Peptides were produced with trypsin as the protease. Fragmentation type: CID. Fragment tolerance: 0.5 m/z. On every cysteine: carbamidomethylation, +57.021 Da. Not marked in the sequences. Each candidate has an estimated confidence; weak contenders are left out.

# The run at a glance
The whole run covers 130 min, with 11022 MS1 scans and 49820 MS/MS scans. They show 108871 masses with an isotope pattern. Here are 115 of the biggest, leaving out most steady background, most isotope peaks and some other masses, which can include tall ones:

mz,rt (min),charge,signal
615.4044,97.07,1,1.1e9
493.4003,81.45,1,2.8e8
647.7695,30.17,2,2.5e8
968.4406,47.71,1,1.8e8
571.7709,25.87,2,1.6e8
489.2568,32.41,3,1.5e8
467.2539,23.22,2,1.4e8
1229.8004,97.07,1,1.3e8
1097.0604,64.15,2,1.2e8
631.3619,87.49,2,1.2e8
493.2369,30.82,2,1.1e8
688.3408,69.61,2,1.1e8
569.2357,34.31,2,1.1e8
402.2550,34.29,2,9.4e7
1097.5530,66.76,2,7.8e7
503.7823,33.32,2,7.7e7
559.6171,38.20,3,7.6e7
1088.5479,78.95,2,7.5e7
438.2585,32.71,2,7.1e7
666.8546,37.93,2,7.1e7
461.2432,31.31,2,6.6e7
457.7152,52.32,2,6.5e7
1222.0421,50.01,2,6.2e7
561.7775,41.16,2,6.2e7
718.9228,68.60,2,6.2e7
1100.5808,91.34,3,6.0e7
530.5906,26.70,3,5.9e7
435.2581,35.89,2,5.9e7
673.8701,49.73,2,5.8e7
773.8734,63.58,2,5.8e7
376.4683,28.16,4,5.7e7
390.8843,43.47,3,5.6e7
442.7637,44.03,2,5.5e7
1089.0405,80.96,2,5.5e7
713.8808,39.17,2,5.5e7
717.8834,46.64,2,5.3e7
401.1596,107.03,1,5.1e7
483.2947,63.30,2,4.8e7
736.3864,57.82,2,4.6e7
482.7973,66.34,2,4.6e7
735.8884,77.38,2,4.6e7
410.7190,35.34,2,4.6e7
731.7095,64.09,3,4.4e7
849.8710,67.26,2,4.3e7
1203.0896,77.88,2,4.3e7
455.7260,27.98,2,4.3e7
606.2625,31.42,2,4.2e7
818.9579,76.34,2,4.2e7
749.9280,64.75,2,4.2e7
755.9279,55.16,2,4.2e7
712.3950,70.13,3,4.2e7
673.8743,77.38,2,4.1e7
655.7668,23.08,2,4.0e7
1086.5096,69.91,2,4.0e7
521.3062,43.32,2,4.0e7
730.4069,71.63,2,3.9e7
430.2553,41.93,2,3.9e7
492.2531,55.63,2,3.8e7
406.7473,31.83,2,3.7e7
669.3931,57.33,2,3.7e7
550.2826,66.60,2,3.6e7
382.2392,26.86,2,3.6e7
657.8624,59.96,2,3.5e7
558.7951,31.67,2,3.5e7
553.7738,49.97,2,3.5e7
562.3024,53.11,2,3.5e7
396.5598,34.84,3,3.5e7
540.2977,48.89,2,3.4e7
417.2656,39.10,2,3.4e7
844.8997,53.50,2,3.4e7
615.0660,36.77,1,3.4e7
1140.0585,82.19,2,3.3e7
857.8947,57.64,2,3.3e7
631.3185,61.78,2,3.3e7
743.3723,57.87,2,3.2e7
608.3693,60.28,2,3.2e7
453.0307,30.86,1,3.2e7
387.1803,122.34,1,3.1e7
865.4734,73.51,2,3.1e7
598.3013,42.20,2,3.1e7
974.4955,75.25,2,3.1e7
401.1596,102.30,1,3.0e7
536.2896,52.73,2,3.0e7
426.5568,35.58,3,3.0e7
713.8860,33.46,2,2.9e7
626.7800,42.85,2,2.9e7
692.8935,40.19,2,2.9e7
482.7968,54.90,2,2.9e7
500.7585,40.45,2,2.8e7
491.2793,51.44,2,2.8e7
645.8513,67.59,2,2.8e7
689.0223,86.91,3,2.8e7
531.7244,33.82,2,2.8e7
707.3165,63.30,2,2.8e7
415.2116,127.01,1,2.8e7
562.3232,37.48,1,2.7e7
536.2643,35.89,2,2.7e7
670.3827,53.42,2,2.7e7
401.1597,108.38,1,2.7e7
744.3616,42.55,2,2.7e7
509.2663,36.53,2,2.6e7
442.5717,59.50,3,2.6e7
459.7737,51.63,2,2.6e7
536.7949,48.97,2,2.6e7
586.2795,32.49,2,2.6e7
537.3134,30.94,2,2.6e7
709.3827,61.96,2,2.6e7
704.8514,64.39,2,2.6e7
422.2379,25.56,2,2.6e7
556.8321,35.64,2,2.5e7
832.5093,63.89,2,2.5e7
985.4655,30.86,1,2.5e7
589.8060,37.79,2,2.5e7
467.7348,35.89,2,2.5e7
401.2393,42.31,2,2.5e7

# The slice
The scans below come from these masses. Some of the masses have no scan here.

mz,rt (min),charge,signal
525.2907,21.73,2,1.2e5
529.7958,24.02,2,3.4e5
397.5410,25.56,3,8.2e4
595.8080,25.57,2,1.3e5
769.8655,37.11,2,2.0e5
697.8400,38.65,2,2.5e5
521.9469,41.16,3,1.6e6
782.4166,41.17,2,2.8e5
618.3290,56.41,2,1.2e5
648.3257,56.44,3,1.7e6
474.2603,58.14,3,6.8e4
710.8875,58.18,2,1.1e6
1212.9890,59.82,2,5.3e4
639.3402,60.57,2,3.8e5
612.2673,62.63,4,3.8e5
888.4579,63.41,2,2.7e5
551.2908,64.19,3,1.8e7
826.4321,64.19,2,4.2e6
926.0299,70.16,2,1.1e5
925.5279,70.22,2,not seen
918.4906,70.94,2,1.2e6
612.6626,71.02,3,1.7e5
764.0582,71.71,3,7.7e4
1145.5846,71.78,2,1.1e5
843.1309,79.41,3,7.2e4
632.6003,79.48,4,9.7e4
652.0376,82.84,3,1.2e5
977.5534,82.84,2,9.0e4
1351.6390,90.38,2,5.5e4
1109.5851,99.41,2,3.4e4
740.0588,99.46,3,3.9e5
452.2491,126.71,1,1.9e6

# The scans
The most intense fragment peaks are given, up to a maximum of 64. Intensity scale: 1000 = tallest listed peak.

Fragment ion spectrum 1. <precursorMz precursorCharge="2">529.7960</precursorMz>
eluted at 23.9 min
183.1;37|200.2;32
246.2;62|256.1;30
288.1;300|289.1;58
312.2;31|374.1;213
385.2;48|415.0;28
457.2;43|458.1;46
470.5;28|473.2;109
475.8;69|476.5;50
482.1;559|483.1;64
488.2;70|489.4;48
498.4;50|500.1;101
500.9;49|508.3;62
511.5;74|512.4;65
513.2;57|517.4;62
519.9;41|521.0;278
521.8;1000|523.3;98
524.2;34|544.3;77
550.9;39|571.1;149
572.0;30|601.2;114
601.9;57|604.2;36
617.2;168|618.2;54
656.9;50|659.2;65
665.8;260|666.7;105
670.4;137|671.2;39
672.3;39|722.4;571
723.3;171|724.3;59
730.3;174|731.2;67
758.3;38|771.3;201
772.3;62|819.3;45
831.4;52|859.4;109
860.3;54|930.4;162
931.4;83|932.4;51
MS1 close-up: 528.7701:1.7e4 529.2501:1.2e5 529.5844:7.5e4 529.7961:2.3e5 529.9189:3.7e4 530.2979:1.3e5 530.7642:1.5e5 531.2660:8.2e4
Interpreted peaks: y2 288.1 | y4 488.2 | y5 617.2 | y6 730.3 | y7 859.4 | y8 930.4 | b2 200.2 | b5 571.1 | b7 771.3 | b2-17 183.1 | p-18^2 521.0 | b5 13C 572.0 | y5 13C 618.2 | y6 13C 731.2 | b7 13C 772.3 | y7 13C 860.3 | y8 13C 931.4
Top candidate: KAEIEAELR
P(correct): 99%

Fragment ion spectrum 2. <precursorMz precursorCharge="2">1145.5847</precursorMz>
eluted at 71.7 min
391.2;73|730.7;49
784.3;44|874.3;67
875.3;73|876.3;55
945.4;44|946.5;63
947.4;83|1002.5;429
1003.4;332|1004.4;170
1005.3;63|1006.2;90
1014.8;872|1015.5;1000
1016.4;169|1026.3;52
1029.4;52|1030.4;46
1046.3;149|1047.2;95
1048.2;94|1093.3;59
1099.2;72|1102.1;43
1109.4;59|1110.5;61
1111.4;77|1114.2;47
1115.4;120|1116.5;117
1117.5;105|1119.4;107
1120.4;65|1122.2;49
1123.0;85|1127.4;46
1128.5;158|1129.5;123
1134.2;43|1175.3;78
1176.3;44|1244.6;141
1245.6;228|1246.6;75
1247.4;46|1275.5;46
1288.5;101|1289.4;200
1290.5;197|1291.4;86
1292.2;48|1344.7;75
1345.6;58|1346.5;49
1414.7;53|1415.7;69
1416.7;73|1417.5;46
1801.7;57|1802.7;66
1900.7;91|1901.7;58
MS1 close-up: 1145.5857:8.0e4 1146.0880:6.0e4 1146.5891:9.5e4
Interpreted peaks: y3 391.2 | y8 874.3 | y9 945.4 | y10 1002.5 | y11 1115.4 | y12 1244.6 | y14 1414.7 | y20^2 1014.8 | b8 876.3 | b9 947.4 | b10 1046.3 | b11 1175.3 | b12 1288.5 | b14 1416.7 | b10-17 1029.4 | y10 13C 1003.4 | b10 13C 1047.2 | b11 13C 1176.3 | b14 13C 1417.5
Top candidate: VYPEGSNEAVEIGAGDLVVFPK
P(correct): 90%

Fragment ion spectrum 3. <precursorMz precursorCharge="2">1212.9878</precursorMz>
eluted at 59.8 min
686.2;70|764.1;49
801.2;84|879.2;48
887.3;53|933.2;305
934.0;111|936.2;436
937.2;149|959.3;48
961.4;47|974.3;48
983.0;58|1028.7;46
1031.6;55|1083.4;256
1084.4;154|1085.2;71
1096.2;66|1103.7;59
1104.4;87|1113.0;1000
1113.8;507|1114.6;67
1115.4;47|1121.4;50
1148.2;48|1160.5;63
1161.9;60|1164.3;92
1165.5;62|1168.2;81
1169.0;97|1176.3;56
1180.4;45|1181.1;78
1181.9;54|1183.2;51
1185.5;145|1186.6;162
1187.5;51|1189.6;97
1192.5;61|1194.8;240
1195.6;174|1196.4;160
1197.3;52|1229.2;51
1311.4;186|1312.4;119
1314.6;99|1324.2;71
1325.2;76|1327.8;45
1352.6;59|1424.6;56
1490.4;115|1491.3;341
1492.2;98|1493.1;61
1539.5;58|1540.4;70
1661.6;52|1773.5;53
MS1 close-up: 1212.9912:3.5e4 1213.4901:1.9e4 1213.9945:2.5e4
Interpreted peaks: y6 764.1 | y7 879.2 | y8 936.2 | y9 1083.4 | y10 1196.4 | y11 1311.4 | y12 1424.6 | y13 1539.5 | y20^2 1113.0 | b12 1229.2 | b16 1661.6 | b11-18 1096.2 | y8 13C 937.2 | y9 13C 1084.4 | y10 13C 1197.3 | y11 13C 1312.4
Top candidate: EAPAGDDDDDLDLFGDETEEEK
P(correct): 99%

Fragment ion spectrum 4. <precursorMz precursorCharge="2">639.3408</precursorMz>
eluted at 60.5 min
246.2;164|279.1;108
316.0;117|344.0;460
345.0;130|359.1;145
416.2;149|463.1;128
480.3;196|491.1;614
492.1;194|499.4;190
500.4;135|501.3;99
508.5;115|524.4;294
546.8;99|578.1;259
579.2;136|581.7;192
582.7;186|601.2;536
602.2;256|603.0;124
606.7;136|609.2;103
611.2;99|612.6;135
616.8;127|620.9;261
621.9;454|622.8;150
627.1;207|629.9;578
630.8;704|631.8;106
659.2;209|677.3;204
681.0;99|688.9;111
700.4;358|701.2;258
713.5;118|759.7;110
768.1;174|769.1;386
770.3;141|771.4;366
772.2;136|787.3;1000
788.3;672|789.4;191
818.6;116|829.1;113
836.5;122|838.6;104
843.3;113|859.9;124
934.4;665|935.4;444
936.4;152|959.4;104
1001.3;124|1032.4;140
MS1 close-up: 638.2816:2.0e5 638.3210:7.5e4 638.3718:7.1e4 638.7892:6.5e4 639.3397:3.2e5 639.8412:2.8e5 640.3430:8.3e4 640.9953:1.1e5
Interpreted peaks: y2 246.2 | y3 359.1 | y4 416.2 | y6 601.2 | y7 700.4 | y8 787.3 | y9 934.4 | y10^2 524.4 | y11^2 581.7 | b3 344.0 | b4 491.1 | b5 578.1 | b6 677.3 | b10 1032.4 | b6-18 659.2 | a3 316.0 | a4 463.1 | p-18^2 629.9 | b4 13C 492.1 | y6 13C 602.2 | y9 13C 935.4
Top candidate: DDLFSVNAGIVK
P(correct): 99%

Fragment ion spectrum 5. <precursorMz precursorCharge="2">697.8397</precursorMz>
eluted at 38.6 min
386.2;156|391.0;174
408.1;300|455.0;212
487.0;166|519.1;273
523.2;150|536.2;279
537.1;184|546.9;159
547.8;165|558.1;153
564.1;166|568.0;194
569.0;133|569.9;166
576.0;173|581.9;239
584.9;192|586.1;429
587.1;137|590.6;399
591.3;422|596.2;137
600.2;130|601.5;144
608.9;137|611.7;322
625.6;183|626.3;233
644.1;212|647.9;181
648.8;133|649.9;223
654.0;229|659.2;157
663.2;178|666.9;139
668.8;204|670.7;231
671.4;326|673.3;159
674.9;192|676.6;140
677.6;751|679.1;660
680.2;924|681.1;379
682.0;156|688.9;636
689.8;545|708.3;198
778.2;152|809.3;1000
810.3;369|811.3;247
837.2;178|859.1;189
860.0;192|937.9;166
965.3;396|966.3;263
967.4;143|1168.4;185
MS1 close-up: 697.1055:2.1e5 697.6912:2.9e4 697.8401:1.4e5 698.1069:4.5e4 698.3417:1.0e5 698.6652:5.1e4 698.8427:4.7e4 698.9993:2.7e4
Interpreted peaks: y3 408.1 | y5 536.2 | y7 809.3 | y9 965.3 | y11^2 590.6 | b5 487.0 | b6 586.1 | b8 859.1 | y3-17 391.0 | p-18^2 688.9 | b6 13C 587.1 | y7 13C 810.3 | y9 13C 966.3
Top candidate: VDSQGVICGANFK
P(correct): 99%

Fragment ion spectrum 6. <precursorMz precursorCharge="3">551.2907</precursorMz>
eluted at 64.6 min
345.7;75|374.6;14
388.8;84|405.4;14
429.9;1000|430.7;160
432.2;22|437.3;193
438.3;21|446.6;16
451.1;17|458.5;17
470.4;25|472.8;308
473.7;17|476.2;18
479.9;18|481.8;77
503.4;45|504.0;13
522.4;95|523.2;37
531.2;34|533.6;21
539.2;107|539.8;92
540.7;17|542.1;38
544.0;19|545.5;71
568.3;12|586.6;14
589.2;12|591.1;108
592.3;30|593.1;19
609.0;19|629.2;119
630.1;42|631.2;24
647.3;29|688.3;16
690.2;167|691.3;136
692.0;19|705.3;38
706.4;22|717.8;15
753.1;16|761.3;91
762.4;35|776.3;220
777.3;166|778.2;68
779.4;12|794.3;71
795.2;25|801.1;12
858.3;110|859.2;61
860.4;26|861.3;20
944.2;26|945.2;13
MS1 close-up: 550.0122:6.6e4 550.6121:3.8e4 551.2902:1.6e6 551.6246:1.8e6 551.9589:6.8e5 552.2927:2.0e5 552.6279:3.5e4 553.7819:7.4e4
Interpreted peaks: y5 591.1 | y6 690.2 | y7 761.3 | y8 858.3 | y8^2 429.9 | y9^2 503.4 | y12^2 705.3 | b5 647.3 | b6 794.3 | b8^2 481.8 | b9^2 531.2 | b5-18 629.2 | b6-18 776.3 | b7-18^2 437.3 | b8-18^2 472.8 | b9-18^2 522.4 | y5 13C 592.3 | y7 13C 762.4 | b6 13C 795.2 | y8 13C 859.2
Top candidate: EIKFEFPAVDTLDK
P(correct): 99%

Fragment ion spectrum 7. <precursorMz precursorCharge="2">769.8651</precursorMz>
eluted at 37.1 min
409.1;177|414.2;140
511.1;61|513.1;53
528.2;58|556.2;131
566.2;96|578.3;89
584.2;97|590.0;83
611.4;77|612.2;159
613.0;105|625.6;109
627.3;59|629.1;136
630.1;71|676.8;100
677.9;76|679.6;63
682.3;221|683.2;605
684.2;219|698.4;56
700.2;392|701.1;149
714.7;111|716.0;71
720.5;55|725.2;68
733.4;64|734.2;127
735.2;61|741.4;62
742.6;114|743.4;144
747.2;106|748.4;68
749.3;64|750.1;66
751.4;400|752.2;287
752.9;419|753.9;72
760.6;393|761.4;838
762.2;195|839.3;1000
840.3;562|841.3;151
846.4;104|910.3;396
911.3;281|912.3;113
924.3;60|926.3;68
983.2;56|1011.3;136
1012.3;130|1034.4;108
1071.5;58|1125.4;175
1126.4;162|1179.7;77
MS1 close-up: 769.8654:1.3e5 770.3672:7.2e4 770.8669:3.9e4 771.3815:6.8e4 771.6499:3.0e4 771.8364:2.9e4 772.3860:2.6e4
Interpreted peaks: y3 409.1 | y4 556.2 | y5 627.3 | y7 839.3 | y8 910.3 | y9 1011.3 | y10 1125.4 | y14^2 734.2 | b5 414.2 | b6 528.2 | b7 629.1 | b8 700.2 | b6-17 511.1 | b7-17 612.2 | b8-18 682.3 | b8-17 683.2 | p-18^2 760.6 | b7 13C 630.1 | b8-17 13C 684.2 | b8 13C 701.1 | y7 13C 840.3 | y8 13C 911.3
Top candidate: AAEAANTAPDAFYAR
P(correct): 99%

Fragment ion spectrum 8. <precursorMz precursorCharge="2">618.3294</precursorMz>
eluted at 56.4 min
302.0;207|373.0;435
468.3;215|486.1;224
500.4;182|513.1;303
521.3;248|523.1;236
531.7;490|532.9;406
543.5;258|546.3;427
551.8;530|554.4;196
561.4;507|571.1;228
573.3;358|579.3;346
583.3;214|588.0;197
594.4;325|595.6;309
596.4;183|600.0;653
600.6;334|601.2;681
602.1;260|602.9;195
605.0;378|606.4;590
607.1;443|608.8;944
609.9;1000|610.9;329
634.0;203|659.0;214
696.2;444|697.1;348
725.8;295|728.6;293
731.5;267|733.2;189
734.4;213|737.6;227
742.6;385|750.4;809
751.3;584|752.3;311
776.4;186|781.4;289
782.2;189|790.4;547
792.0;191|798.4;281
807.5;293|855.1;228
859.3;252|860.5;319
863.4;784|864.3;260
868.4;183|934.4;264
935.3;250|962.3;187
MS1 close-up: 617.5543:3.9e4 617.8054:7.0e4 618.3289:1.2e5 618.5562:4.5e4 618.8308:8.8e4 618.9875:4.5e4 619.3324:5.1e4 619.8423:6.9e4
Interpreted peaks: y6 750.4 | y7 863.4 | y8 934.4 | b3 302.0 | b4 373.0 | b5 486.1 | b6 601.2 | b6-18 583.3 | b8-18 859.3 | b6 13C 602.1 | y7 13C 864.3
Top candidate: TAEAIDEFLVK
P(correct): 55%
Next best: none of these - 45%

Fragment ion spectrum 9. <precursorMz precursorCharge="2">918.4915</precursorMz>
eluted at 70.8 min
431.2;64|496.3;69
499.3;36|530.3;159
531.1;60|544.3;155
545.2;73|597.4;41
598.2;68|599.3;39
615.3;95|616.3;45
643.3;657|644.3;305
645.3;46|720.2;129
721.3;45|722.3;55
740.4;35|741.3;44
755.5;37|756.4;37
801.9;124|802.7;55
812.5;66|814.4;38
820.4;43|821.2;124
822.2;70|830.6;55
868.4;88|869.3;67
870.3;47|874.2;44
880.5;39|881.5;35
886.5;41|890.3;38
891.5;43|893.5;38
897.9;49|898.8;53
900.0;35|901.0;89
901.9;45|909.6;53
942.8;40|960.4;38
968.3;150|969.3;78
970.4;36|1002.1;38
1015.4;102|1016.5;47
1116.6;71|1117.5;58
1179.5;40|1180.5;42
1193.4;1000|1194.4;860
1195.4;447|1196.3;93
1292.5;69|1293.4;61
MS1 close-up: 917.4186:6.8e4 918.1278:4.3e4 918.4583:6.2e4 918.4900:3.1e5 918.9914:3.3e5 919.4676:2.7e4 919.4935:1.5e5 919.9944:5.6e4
Interpreted peaks: y6 720.2 | y7 821.2 | y8 968.3 | y11 1193.4 | y12 1292.5 | b5 544.3 | b6 643.3 | b7 740.4 | b9 868.4 | b10 1015.4 | b11 1116.6 | b7-18 722.3 | a6 615.3 | b5 13C 545.2 | b6 13C 644.3 | y6 13C 721.3 | y7 13C 822.2 | y8 13C 969.3 | b10 13C 1016.5 | b11 13C 1117.5 | y11 13C 1194.4 | y12 13C 1293.4
Top candidate: VILFAVPGAFTPTCSQK
P(correct): 99%

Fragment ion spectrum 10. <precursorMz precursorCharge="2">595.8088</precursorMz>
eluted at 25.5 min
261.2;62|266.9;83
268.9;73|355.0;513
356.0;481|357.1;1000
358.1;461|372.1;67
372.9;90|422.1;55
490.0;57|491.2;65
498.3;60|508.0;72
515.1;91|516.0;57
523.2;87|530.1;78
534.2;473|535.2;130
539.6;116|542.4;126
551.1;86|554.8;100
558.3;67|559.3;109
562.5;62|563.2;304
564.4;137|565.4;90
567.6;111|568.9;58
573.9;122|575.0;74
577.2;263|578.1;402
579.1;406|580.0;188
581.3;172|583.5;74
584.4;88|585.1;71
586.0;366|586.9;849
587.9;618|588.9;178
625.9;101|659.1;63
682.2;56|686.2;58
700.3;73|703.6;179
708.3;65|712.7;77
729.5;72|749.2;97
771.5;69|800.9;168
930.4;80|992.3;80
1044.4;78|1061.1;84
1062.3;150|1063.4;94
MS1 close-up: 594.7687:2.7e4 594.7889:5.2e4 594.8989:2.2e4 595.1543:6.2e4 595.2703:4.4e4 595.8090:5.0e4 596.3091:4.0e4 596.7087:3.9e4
Interpreted peaks: y2 261.2 | y4 491.2 | y6 749.2 | y9 1062.3 | b6 700.3 | b8 930.4 | b6-18 682.2 | p-18^2 586.9 | y9 13C 1063.4
Top candidate: KAEIEEMVNK
P(correct): 90%

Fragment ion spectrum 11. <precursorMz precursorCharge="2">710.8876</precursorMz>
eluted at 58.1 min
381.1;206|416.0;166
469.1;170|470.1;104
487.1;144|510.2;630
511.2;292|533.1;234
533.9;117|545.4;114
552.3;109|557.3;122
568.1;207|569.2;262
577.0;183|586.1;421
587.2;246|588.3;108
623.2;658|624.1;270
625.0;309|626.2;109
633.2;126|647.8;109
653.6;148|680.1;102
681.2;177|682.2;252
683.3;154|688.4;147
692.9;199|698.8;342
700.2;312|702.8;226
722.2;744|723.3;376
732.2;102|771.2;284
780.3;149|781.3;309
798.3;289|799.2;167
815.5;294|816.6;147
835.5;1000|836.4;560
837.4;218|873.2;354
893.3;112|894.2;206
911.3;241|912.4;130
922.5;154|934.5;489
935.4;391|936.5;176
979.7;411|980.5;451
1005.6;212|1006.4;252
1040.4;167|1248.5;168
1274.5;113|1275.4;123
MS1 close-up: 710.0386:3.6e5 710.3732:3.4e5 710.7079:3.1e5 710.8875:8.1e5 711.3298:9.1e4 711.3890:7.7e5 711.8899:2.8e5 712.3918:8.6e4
Interpreted peaks: y3 381.1 | y4 510.2 | y5 623.2 | y6 722.2 | y7 835.5 | y8 934.5 | y9 1005.6 | y11 1248.5 | y11^2 625.0 | b4 416.0 | b5 487.1 | b6 586.1 | b8 798.3 | b9 911.3 | b10 1040.4 | b12 1274.5 | b5-18 469.1 | b6-17 569.2 | b7-18 681.2 | b7-17 682.2 | b8-18 780.3 | y4 13C 511.2 | y5 13C 624.1 | y6 13C 723.3 | b8 13C 799.2 | y7 13C 836.4 | b9 13C 912.4
Top candidate: TANEAVLVIEAYK
P(correct): 99%

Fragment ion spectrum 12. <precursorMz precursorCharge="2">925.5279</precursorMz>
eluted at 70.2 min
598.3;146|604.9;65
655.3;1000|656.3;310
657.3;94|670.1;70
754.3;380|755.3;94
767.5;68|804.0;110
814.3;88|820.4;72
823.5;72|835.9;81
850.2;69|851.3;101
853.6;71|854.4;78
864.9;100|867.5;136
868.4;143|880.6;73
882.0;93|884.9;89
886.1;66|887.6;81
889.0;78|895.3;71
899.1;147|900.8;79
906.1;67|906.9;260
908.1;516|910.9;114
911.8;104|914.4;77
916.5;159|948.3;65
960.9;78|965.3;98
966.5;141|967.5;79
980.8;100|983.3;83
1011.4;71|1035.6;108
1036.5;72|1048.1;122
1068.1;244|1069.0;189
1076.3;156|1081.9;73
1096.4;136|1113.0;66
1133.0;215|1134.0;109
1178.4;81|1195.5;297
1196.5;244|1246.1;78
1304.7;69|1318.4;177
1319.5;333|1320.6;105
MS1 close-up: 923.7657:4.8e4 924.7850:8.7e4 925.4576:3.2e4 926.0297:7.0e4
Interpreted peaks: y6 598.3 | y7 655.3 | y8 754.3 | y9 867.5 | y12^2 604.9 | y16^2 804.0 | y17^2 853.6 | y18^2 882.0 | b10 983.3 | b11 1096.4 | b12 1195.5 | y13-18 1304.7 | b10-18 965.3 | b12-17 1178.4 | p-18^2 916.5 | y7 13C 656.3 | y8 13C 755.3 | b12 13C 1196.5
Top candidate: SGVVGQNDLLIVGPGVLGR
P(correct): 99%

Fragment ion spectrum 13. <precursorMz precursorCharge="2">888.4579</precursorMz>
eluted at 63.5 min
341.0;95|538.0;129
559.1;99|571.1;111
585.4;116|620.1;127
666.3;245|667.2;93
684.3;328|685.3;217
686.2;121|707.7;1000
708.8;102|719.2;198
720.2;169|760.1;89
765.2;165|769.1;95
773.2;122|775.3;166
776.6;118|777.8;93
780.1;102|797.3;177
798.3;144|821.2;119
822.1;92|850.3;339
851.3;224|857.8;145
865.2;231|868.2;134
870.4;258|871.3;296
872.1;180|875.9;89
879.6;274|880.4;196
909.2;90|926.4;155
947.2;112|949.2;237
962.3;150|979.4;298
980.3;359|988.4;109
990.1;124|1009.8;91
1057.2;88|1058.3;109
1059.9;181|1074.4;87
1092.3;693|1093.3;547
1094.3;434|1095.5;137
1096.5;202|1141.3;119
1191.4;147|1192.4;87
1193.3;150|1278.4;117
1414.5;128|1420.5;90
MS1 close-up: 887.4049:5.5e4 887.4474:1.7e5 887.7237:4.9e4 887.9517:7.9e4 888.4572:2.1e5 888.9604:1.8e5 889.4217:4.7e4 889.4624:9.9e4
Interpreted peaks: y6 719.2 | y7 850.3 | y8 979.4 | y9 1092.3 | y10 1191.4 | y12 1420.5 | y13^2 775.3 | b5 585.4 | b6 684.3 | b7 797.3 | b8 926.4 | y8-17 962.3 | y9-18 1074.4 | b6-18 666.3 | p-18^2 879.6 | y7 13C 851.3 | y9 13C 1093.3 | y10 13C 1192.4
Top candidate: ILEQTVLEMNEDLTK
P(correct): 99%

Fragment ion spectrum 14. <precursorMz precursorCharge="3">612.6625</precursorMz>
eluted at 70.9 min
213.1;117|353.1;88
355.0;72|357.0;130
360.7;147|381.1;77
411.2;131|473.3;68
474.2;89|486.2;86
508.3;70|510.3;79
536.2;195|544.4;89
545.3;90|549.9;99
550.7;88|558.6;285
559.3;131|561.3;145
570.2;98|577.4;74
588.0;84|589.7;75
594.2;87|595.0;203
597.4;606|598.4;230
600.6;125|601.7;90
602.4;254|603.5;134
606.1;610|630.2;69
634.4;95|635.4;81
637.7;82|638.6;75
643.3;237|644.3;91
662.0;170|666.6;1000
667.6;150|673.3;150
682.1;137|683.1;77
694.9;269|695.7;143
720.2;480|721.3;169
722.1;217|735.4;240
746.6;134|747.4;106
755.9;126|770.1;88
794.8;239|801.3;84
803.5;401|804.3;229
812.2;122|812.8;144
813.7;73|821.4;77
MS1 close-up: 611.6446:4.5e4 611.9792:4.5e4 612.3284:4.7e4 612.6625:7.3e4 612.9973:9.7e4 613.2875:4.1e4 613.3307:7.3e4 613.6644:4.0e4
Same neutral mass as scan 9, at another charge and at about the same time. The peaks in common include scan 9's b5, b6, y6 and y7.
Interpreted peaks: y6 720.2 | y7 821.4 | y11^2 597.4 | y14^2 755.9 | b2 213.1 | b4 473.3 | b5 544.4 | b6 643.3 | b10^2 508.3 | y15-18^2 or y7-18 803.5 | b6 13C 644.3 | y6 13C 721.3
Top candidate: VILFAVPGAFTPTCSQK
P(correct): 90%

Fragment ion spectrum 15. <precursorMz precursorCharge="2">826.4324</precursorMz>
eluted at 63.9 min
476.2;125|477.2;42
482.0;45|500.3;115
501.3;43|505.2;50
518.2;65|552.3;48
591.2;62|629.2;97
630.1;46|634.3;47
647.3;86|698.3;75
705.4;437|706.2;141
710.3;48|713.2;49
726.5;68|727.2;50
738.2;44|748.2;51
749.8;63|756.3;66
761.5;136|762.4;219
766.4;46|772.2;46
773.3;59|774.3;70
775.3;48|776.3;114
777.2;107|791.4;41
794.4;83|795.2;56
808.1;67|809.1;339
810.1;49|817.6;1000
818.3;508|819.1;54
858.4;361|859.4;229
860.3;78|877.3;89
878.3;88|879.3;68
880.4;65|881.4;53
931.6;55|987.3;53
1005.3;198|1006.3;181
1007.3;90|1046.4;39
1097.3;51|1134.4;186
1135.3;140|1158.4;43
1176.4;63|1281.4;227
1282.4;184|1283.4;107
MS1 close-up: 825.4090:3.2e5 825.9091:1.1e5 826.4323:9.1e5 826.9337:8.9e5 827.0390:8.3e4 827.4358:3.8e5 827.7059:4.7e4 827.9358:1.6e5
The same neutral mass as scan 6, in a different charge state. Recurring here: scan 6's b5, b6, y5, y7, y8 and y12^2.
Interpreted peaks: y4 476.2 | y5 591.2 | y7 761.5 | y8 858.4 | y9 1005.3 | y10 1134.4 | y11 1281.4 | y12^2 705.4 | b4 518.2 | b5 647.3 | b6 794.4 | b10 1176.4 | y9-18 987.3 | b4-18 500.3 | b5-18 629.2 | b6-18 776.3 | b10-18 1158.4 | a6 766.4 | p-18^2 817.6 | p-17^2 818.3 | y4 13C 477.2 | y8 13C 859.4 | y10 13C 1135.3 | y11 13C 1282.4
Top candidate: EIKFEFPAVDTLDK
P(correct): 99%

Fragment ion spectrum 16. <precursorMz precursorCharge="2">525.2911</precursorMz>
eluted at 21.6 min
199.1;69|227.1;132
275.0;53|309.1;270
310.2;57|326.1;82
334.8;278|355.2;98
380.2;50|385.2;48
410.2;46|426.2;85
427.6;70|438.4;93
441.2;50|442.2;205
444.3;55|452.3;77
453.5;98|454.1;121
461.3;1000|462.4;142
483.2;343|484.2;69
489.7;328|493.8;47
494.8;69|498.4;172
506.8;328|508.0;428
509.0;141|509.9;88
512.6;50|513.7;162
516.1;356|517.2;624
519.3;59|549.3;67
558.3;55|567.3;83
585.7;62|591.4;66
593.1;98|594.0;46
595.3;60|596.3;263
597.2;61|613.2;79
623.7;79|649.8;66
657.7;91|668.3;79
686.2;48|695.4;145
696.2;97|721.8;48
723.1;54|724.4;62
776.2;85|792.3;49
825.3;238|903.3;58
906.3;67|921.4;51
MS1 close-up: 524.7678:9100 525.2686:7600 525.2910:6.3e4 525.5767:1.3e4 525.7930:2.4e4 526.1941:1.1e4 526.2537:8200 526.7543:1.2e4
Interpreted peaks: y4 426.2 | y5 483.2 | y6 596.3 | y7 695.4 | y9 921.4 | y9^2 461.3 | y10^2 489.7 | b4 355.2 | b5 454.1 | b6 567.3 | b6-18 549.3 | p-18^2 516.1 | p-17^2 517.2 | y5 13C 484.2 | y6 13C 597.2
Top candidate: AGPEVLGHAAK
P(correct): 99%

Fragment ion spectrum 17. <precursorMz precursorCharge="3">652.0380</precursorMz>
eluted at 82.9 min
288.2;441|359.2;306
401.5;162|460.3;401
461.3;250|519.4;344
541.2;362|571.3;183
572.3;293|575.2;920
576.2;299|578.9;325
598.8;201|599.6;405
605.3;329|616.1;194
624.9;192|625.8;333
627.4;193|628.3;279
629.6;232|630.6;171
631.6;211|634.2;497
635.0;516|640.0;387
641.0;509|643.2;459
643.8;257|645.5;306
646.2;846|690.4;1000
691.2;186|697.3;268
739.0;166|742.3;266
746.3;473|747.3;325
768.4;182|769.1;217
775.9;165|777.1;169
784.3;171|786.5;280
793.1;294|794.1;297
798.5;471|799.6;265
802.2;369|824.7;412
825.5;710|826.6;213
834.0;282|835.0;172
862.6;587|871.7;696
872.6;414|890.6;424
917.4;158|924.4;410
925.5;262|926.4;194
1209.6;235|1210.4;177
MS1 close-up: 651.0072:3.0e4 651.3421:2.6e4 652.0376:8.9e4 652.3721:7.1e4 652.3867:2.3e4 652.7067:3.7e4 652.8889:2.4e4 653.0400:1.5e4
Interpreted peaks: y2 288.2 | y3 359.2 | y4 460.3 | y5 575.2 | y6 646.2 | y8 802.2 | y9 917.4 | y17^2 786.5 | y19^2 871.7 | b6 541.2 | b8 697.3 | b9 768.4 | b10 825.5 | b11 924.4 | b12^2 519.4 | b14 1209.6 | b14^2 605.3 | b16^2 690.4 | b18^2 798.5 | b20^2 890.6 | y8-18 784.3 | b17-18^2 739.0 | b19^2 or y18-18^2 834.0 | y5 13C 576.2 | b10 13C 826.6 | b11 13C 925.5 | b14 13C 1210.4
Top candidate: VIGIASGVAGVIDGVADTAIR
P(correct): 99%

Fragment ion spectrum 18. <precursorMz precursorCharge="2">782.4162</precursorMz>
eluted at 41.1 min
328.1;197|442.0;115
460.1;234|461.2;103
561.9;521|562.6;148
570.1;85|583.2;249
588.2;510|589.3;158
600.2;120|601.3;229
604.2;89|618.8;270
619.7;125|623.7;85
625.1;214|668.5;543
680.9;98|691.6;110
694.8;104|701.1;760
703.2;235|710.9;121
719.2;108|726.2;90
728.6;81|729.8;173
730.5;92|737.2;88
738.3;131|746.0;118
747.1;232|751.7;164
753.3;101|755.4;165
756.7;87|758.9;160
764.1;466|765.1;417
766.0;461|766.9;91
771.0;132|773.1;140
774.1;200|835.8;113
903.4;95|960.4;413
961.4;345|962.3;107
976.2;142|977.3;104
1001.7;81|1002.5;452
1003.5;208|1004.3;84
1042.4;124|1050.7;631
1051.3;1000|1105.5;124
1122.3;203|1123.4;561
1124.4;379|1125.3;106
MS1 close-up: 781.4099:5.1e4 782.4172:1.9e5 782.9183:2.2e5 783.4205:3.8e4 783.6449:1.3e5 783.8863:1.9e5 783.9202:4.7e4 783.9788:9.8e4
Interpreted peaks: y4 460.1 | y5 588.2 | y6 703.2 | y8 903.4 | y9 960.4 | y10 1123.4 | y11^2 618.8 | y12^2 668.5 | b3 328.1 | b5 604.2 | y10-18 1105.5 | y5 13C 589.3 | y10 13C 1124.4
Top candidate: LDVIYGSLDKPSEK
P(correct): 99%

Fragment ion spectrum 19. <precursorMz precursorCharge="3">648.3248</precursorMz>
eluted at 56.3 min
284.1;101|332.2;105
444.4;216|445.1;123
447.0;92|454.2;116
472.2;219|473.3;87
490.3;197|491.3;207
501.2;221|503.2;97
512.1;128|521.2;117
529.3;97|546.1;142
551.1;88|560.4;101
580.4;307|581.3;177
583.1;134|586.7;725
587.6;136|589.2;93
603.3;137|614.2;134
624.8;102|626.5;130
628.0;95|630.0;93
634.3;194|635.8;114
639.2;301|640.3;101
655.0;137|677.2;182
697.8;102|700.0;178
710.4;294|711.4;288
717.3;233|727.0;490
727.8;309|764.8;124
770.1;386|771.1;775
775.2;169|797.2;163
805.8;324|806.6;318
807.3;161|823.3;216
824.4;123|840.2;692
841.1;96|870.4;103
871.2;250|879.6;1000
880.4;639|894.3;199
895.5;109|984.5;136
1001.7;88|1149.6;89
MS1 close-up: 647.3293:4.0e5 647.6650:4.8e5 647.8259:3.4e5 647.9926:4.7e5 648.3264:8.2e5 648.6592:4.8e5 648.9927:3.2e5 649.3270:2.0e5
Interpreted peaks: y11^2 655.0 | y13^2 727.0 | y14^2 770.1 | y16^2 879.6 | b5 490.3 | b7 634.3 | b11^2 546.1 | b5-18 472.2 | b6-18 529.3 | y3 or b3 332.2 | y16^3 or b12-18^2 586.7 | y15^2 or b15^2 805.8 | b5-18 13C 473.3
Top candidate: AIFASGSPFDPVEYEGKK via the M+1 peak
P(correct): 90%

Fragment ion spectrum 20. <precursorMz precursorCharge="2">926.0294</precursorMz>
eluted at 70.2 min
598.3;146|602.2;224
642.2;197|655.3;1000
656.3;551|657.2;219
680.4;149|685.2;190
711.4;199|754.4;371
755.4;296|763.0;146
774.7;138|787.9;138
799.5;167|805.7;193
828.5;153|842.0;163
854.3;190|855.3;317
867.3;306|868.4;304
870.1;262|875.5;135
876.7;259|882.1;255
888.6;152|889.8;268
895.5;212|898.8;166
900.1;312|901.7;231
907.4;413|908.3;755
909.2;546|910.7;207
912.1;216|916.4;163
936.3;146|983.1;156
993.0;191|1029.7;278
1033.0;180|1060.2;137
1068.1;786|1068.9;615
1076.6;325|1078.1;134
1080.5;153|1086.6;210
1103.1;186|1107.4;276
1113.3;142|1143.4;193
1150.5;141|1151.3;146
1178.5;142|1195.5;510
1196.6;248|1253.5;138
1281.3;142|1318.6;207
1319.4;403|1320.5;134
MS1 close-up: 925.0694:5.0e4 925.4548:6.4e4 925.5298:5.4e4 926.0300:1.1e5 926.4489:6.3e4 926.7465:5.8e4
Interpreted peaks: y6 598.3 | y7 655.3 | y8 754.4 | y9 867.3 | y18^2 882.1 | b7 642.2 | b12 1195.5 | b12-17 1178.5 | p-18^2 916.4 | y7 13C 656.3 | b12 13C 1196.6
Top candidate: SGVVGQNDLLIVGPGVLGR via the M+1 peak
P(correct): 30%
Next best: none of these - 70%

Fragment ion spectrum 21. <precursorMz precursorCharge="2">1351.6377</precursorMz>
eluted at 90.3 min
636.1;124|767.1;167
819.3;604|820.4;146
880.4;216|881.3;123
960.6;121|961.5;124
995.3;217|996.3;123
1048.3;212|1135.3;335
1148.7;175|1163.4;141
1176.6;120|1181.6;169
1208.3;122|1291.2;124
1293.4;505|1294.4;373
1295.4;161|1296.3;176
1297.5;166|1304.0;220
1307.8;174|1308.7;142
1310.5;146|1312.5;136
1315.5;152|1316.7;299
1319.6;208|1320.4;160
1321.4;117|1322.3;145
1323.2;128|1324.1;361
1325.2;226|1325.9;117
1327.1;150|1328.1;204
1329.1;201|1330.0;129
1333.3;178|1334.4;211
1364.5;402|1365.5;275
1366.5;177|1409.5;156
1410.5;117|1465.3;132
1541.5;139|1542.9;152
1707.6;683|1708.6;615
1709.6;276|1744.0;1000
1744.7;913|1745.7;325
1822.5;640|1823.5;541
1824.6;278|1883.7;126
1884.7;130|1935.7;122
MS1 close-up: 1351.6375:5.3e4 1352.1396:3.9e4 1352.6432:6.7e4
Interpreted peaks: y7 819.3 | y10 1048.3 | y11 1135.3 | y13 1293.4 | y14 1364.5 | y17 1707.6 | y18 1822.5 | y19 1935.7 | b6 767.1 | b7 880.4 | b8 995.3 | b12 1409.5 | b18 1883.7 | b5-18 636.1 | a11 1310.5 | y7 13C 820.4 | b7 13C 881.3 | b8 13C 996.3 | y13 13C 1294.4 | y14 13C 1365.5 | b12 13C 1410.5 | y17 13C 1708.6 | y18 13C 1823.5 | b18 13C 1884.7
Top candidate: EFVDYLIDPFVAGTSGGDPESLSMR
P(correct): 90%

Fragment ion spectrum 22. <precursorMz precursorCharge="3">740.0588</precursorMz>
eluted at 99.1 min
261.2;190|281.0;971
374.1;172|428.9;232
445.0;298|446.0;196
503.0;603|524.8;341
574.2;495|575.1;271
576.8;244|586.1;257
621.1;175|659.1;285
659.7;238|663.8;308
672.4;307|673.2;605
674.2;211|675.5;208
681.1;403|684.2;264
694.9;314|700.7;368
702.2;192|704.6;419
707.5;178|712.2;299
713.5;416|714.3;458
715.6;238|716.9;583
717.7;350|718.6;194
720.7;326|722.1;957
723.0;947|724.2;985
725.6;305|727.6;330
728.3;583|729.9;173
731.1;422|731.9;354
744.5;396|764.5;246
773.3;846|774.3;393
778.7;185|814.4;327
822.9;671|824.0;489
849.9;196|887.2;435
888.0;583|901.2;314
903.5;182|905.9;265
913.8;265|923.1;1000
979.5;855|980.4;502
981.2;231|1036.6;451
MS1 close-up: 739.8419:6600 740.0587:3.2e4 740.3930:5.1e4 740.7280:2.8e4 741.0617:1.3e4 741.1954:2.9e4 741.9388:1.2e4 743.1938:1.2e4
Interpreted peaks: y2 261.2 | y3 374.1 | y4 445.0 | y5 574.2 | y6 673.2 | b7 712.2 | b11^2 586.1 | b12^2 659.7 | b13^2 716.9 | b14^2 773.3 | b15^2 822.9 | b17^2 923.1 | b18^2 979.5 | b19^2 1036.6 | b11-18^2 576.8 | b14-18^2 764.5 | y6 13C 674.2
Top candidate: ANALDKVESELFDLVEAINK
P(correct): 98%

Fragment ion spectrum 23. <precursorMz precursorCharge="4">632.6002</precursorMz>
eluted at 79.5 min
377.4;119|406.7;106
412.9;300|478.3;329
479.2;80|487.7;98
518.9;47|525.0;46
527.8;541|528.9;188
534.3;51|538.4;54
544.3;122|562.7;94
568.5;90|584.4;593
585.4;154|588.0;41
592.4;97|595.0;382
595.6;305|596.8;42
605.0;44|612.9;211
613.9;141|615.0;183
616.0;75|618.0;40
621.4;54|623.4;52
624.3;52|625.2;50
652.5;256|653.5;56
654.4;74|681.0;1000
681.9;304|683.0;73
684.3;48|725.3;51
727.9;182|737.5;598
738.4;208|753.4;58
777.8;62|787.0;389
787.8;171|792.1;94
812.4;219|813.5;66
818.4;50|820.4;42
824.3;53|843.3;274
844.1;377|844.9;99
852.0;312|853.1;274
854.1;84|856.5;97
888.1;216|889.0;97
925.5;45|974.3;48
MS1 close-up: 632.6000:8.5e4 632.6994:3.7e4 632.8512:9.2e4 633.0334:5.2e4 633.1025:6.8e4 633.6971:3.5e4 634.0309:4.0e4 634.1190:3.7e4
Interpreted peaks: y11^2 652.5 | y12^2 681.0 | y13^2 737.5 | y14^2 787.0 | y16^2 888.1 | y16^3 592.4 | b6 654.4 | b7 753.4 | b7^2 377.4 | b8^2 412.9 | b9^2 478.3 | b10^2 527.8 | b11^2 584.4 | b12^2 612.9
Top candidate: MRPLGVVAMVIGIDEEKGPQLFK
P(correct): 90%

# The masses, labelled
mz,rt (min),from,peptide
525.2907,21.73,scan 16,AGPEVLGHAAK
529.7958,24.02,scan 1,KAEIEAELR
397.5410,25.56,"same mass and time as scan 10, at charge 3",KAEIEEMVNK
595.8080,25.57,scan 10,KAEIEEMVNK
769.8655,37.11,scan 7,AAEAANTAPDAFYAR
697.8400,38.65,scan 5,VDSQGVICGANFK
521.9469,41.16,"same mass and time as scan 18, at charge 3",LDVIYGSLDKPSEK
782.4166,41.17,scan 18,LDVIYGSLDKPSEK
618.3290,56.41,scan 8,TAEAIDEFLVK (uncertain)
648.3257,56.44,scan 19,AIFASGSPFDPVEYEGKK via the M+1 peak
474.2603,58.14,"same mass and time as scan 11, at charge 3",TANEAVLVIEAYK
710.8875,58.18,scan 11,TANEAVLVIEAYK
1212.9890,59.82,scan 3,EAPAGDDDDDLDLFGDETEEEK
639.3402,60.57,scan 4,DDLFSVNAGIVK
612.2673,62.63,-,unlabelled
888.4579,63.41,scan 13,ILEQTVLEMNEDLTK
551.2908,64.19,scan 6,EIKFEFPAVDTLDK
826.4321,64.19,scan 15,EIKFEFPAVDTLDK
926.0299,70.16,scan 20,SGVVGQNDLLIVGPGVLGR via the M+1 peak (only a guess)
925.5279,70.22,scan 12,SGVVGQNDLLIVGPGVLGR
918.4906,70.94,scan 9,VILFAVPGAFTPTCSQK
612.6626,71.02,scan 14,VILFAVPGAFTPTCSQK
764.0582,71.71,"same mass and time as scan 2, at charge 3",VYPEGSNEAVEIGAGDLVVFPK
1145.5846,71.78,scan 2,VYPEGSNEAVEIGAGDLVVFPK
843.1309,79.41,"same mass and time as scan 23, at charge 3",MRPLGVVAMVIGIDEEKGPQLFK
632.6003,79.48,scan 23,MRPLGVVAMVIGIDEEKGPQLFK
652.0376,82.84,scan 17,VIGIASGVAGVIDGVADTAIR
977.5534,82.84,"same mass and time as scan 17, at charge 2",VIGIASGVAGVIDGVADTAIR
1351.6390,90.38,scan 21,EFVDYLIDPFVAGTSGGDPESLSMR
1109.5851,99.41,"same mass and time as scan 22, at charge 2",ANALDKVESELFDLVEAINK
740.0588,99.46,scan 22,ANALDKVESELFDLVEAINK
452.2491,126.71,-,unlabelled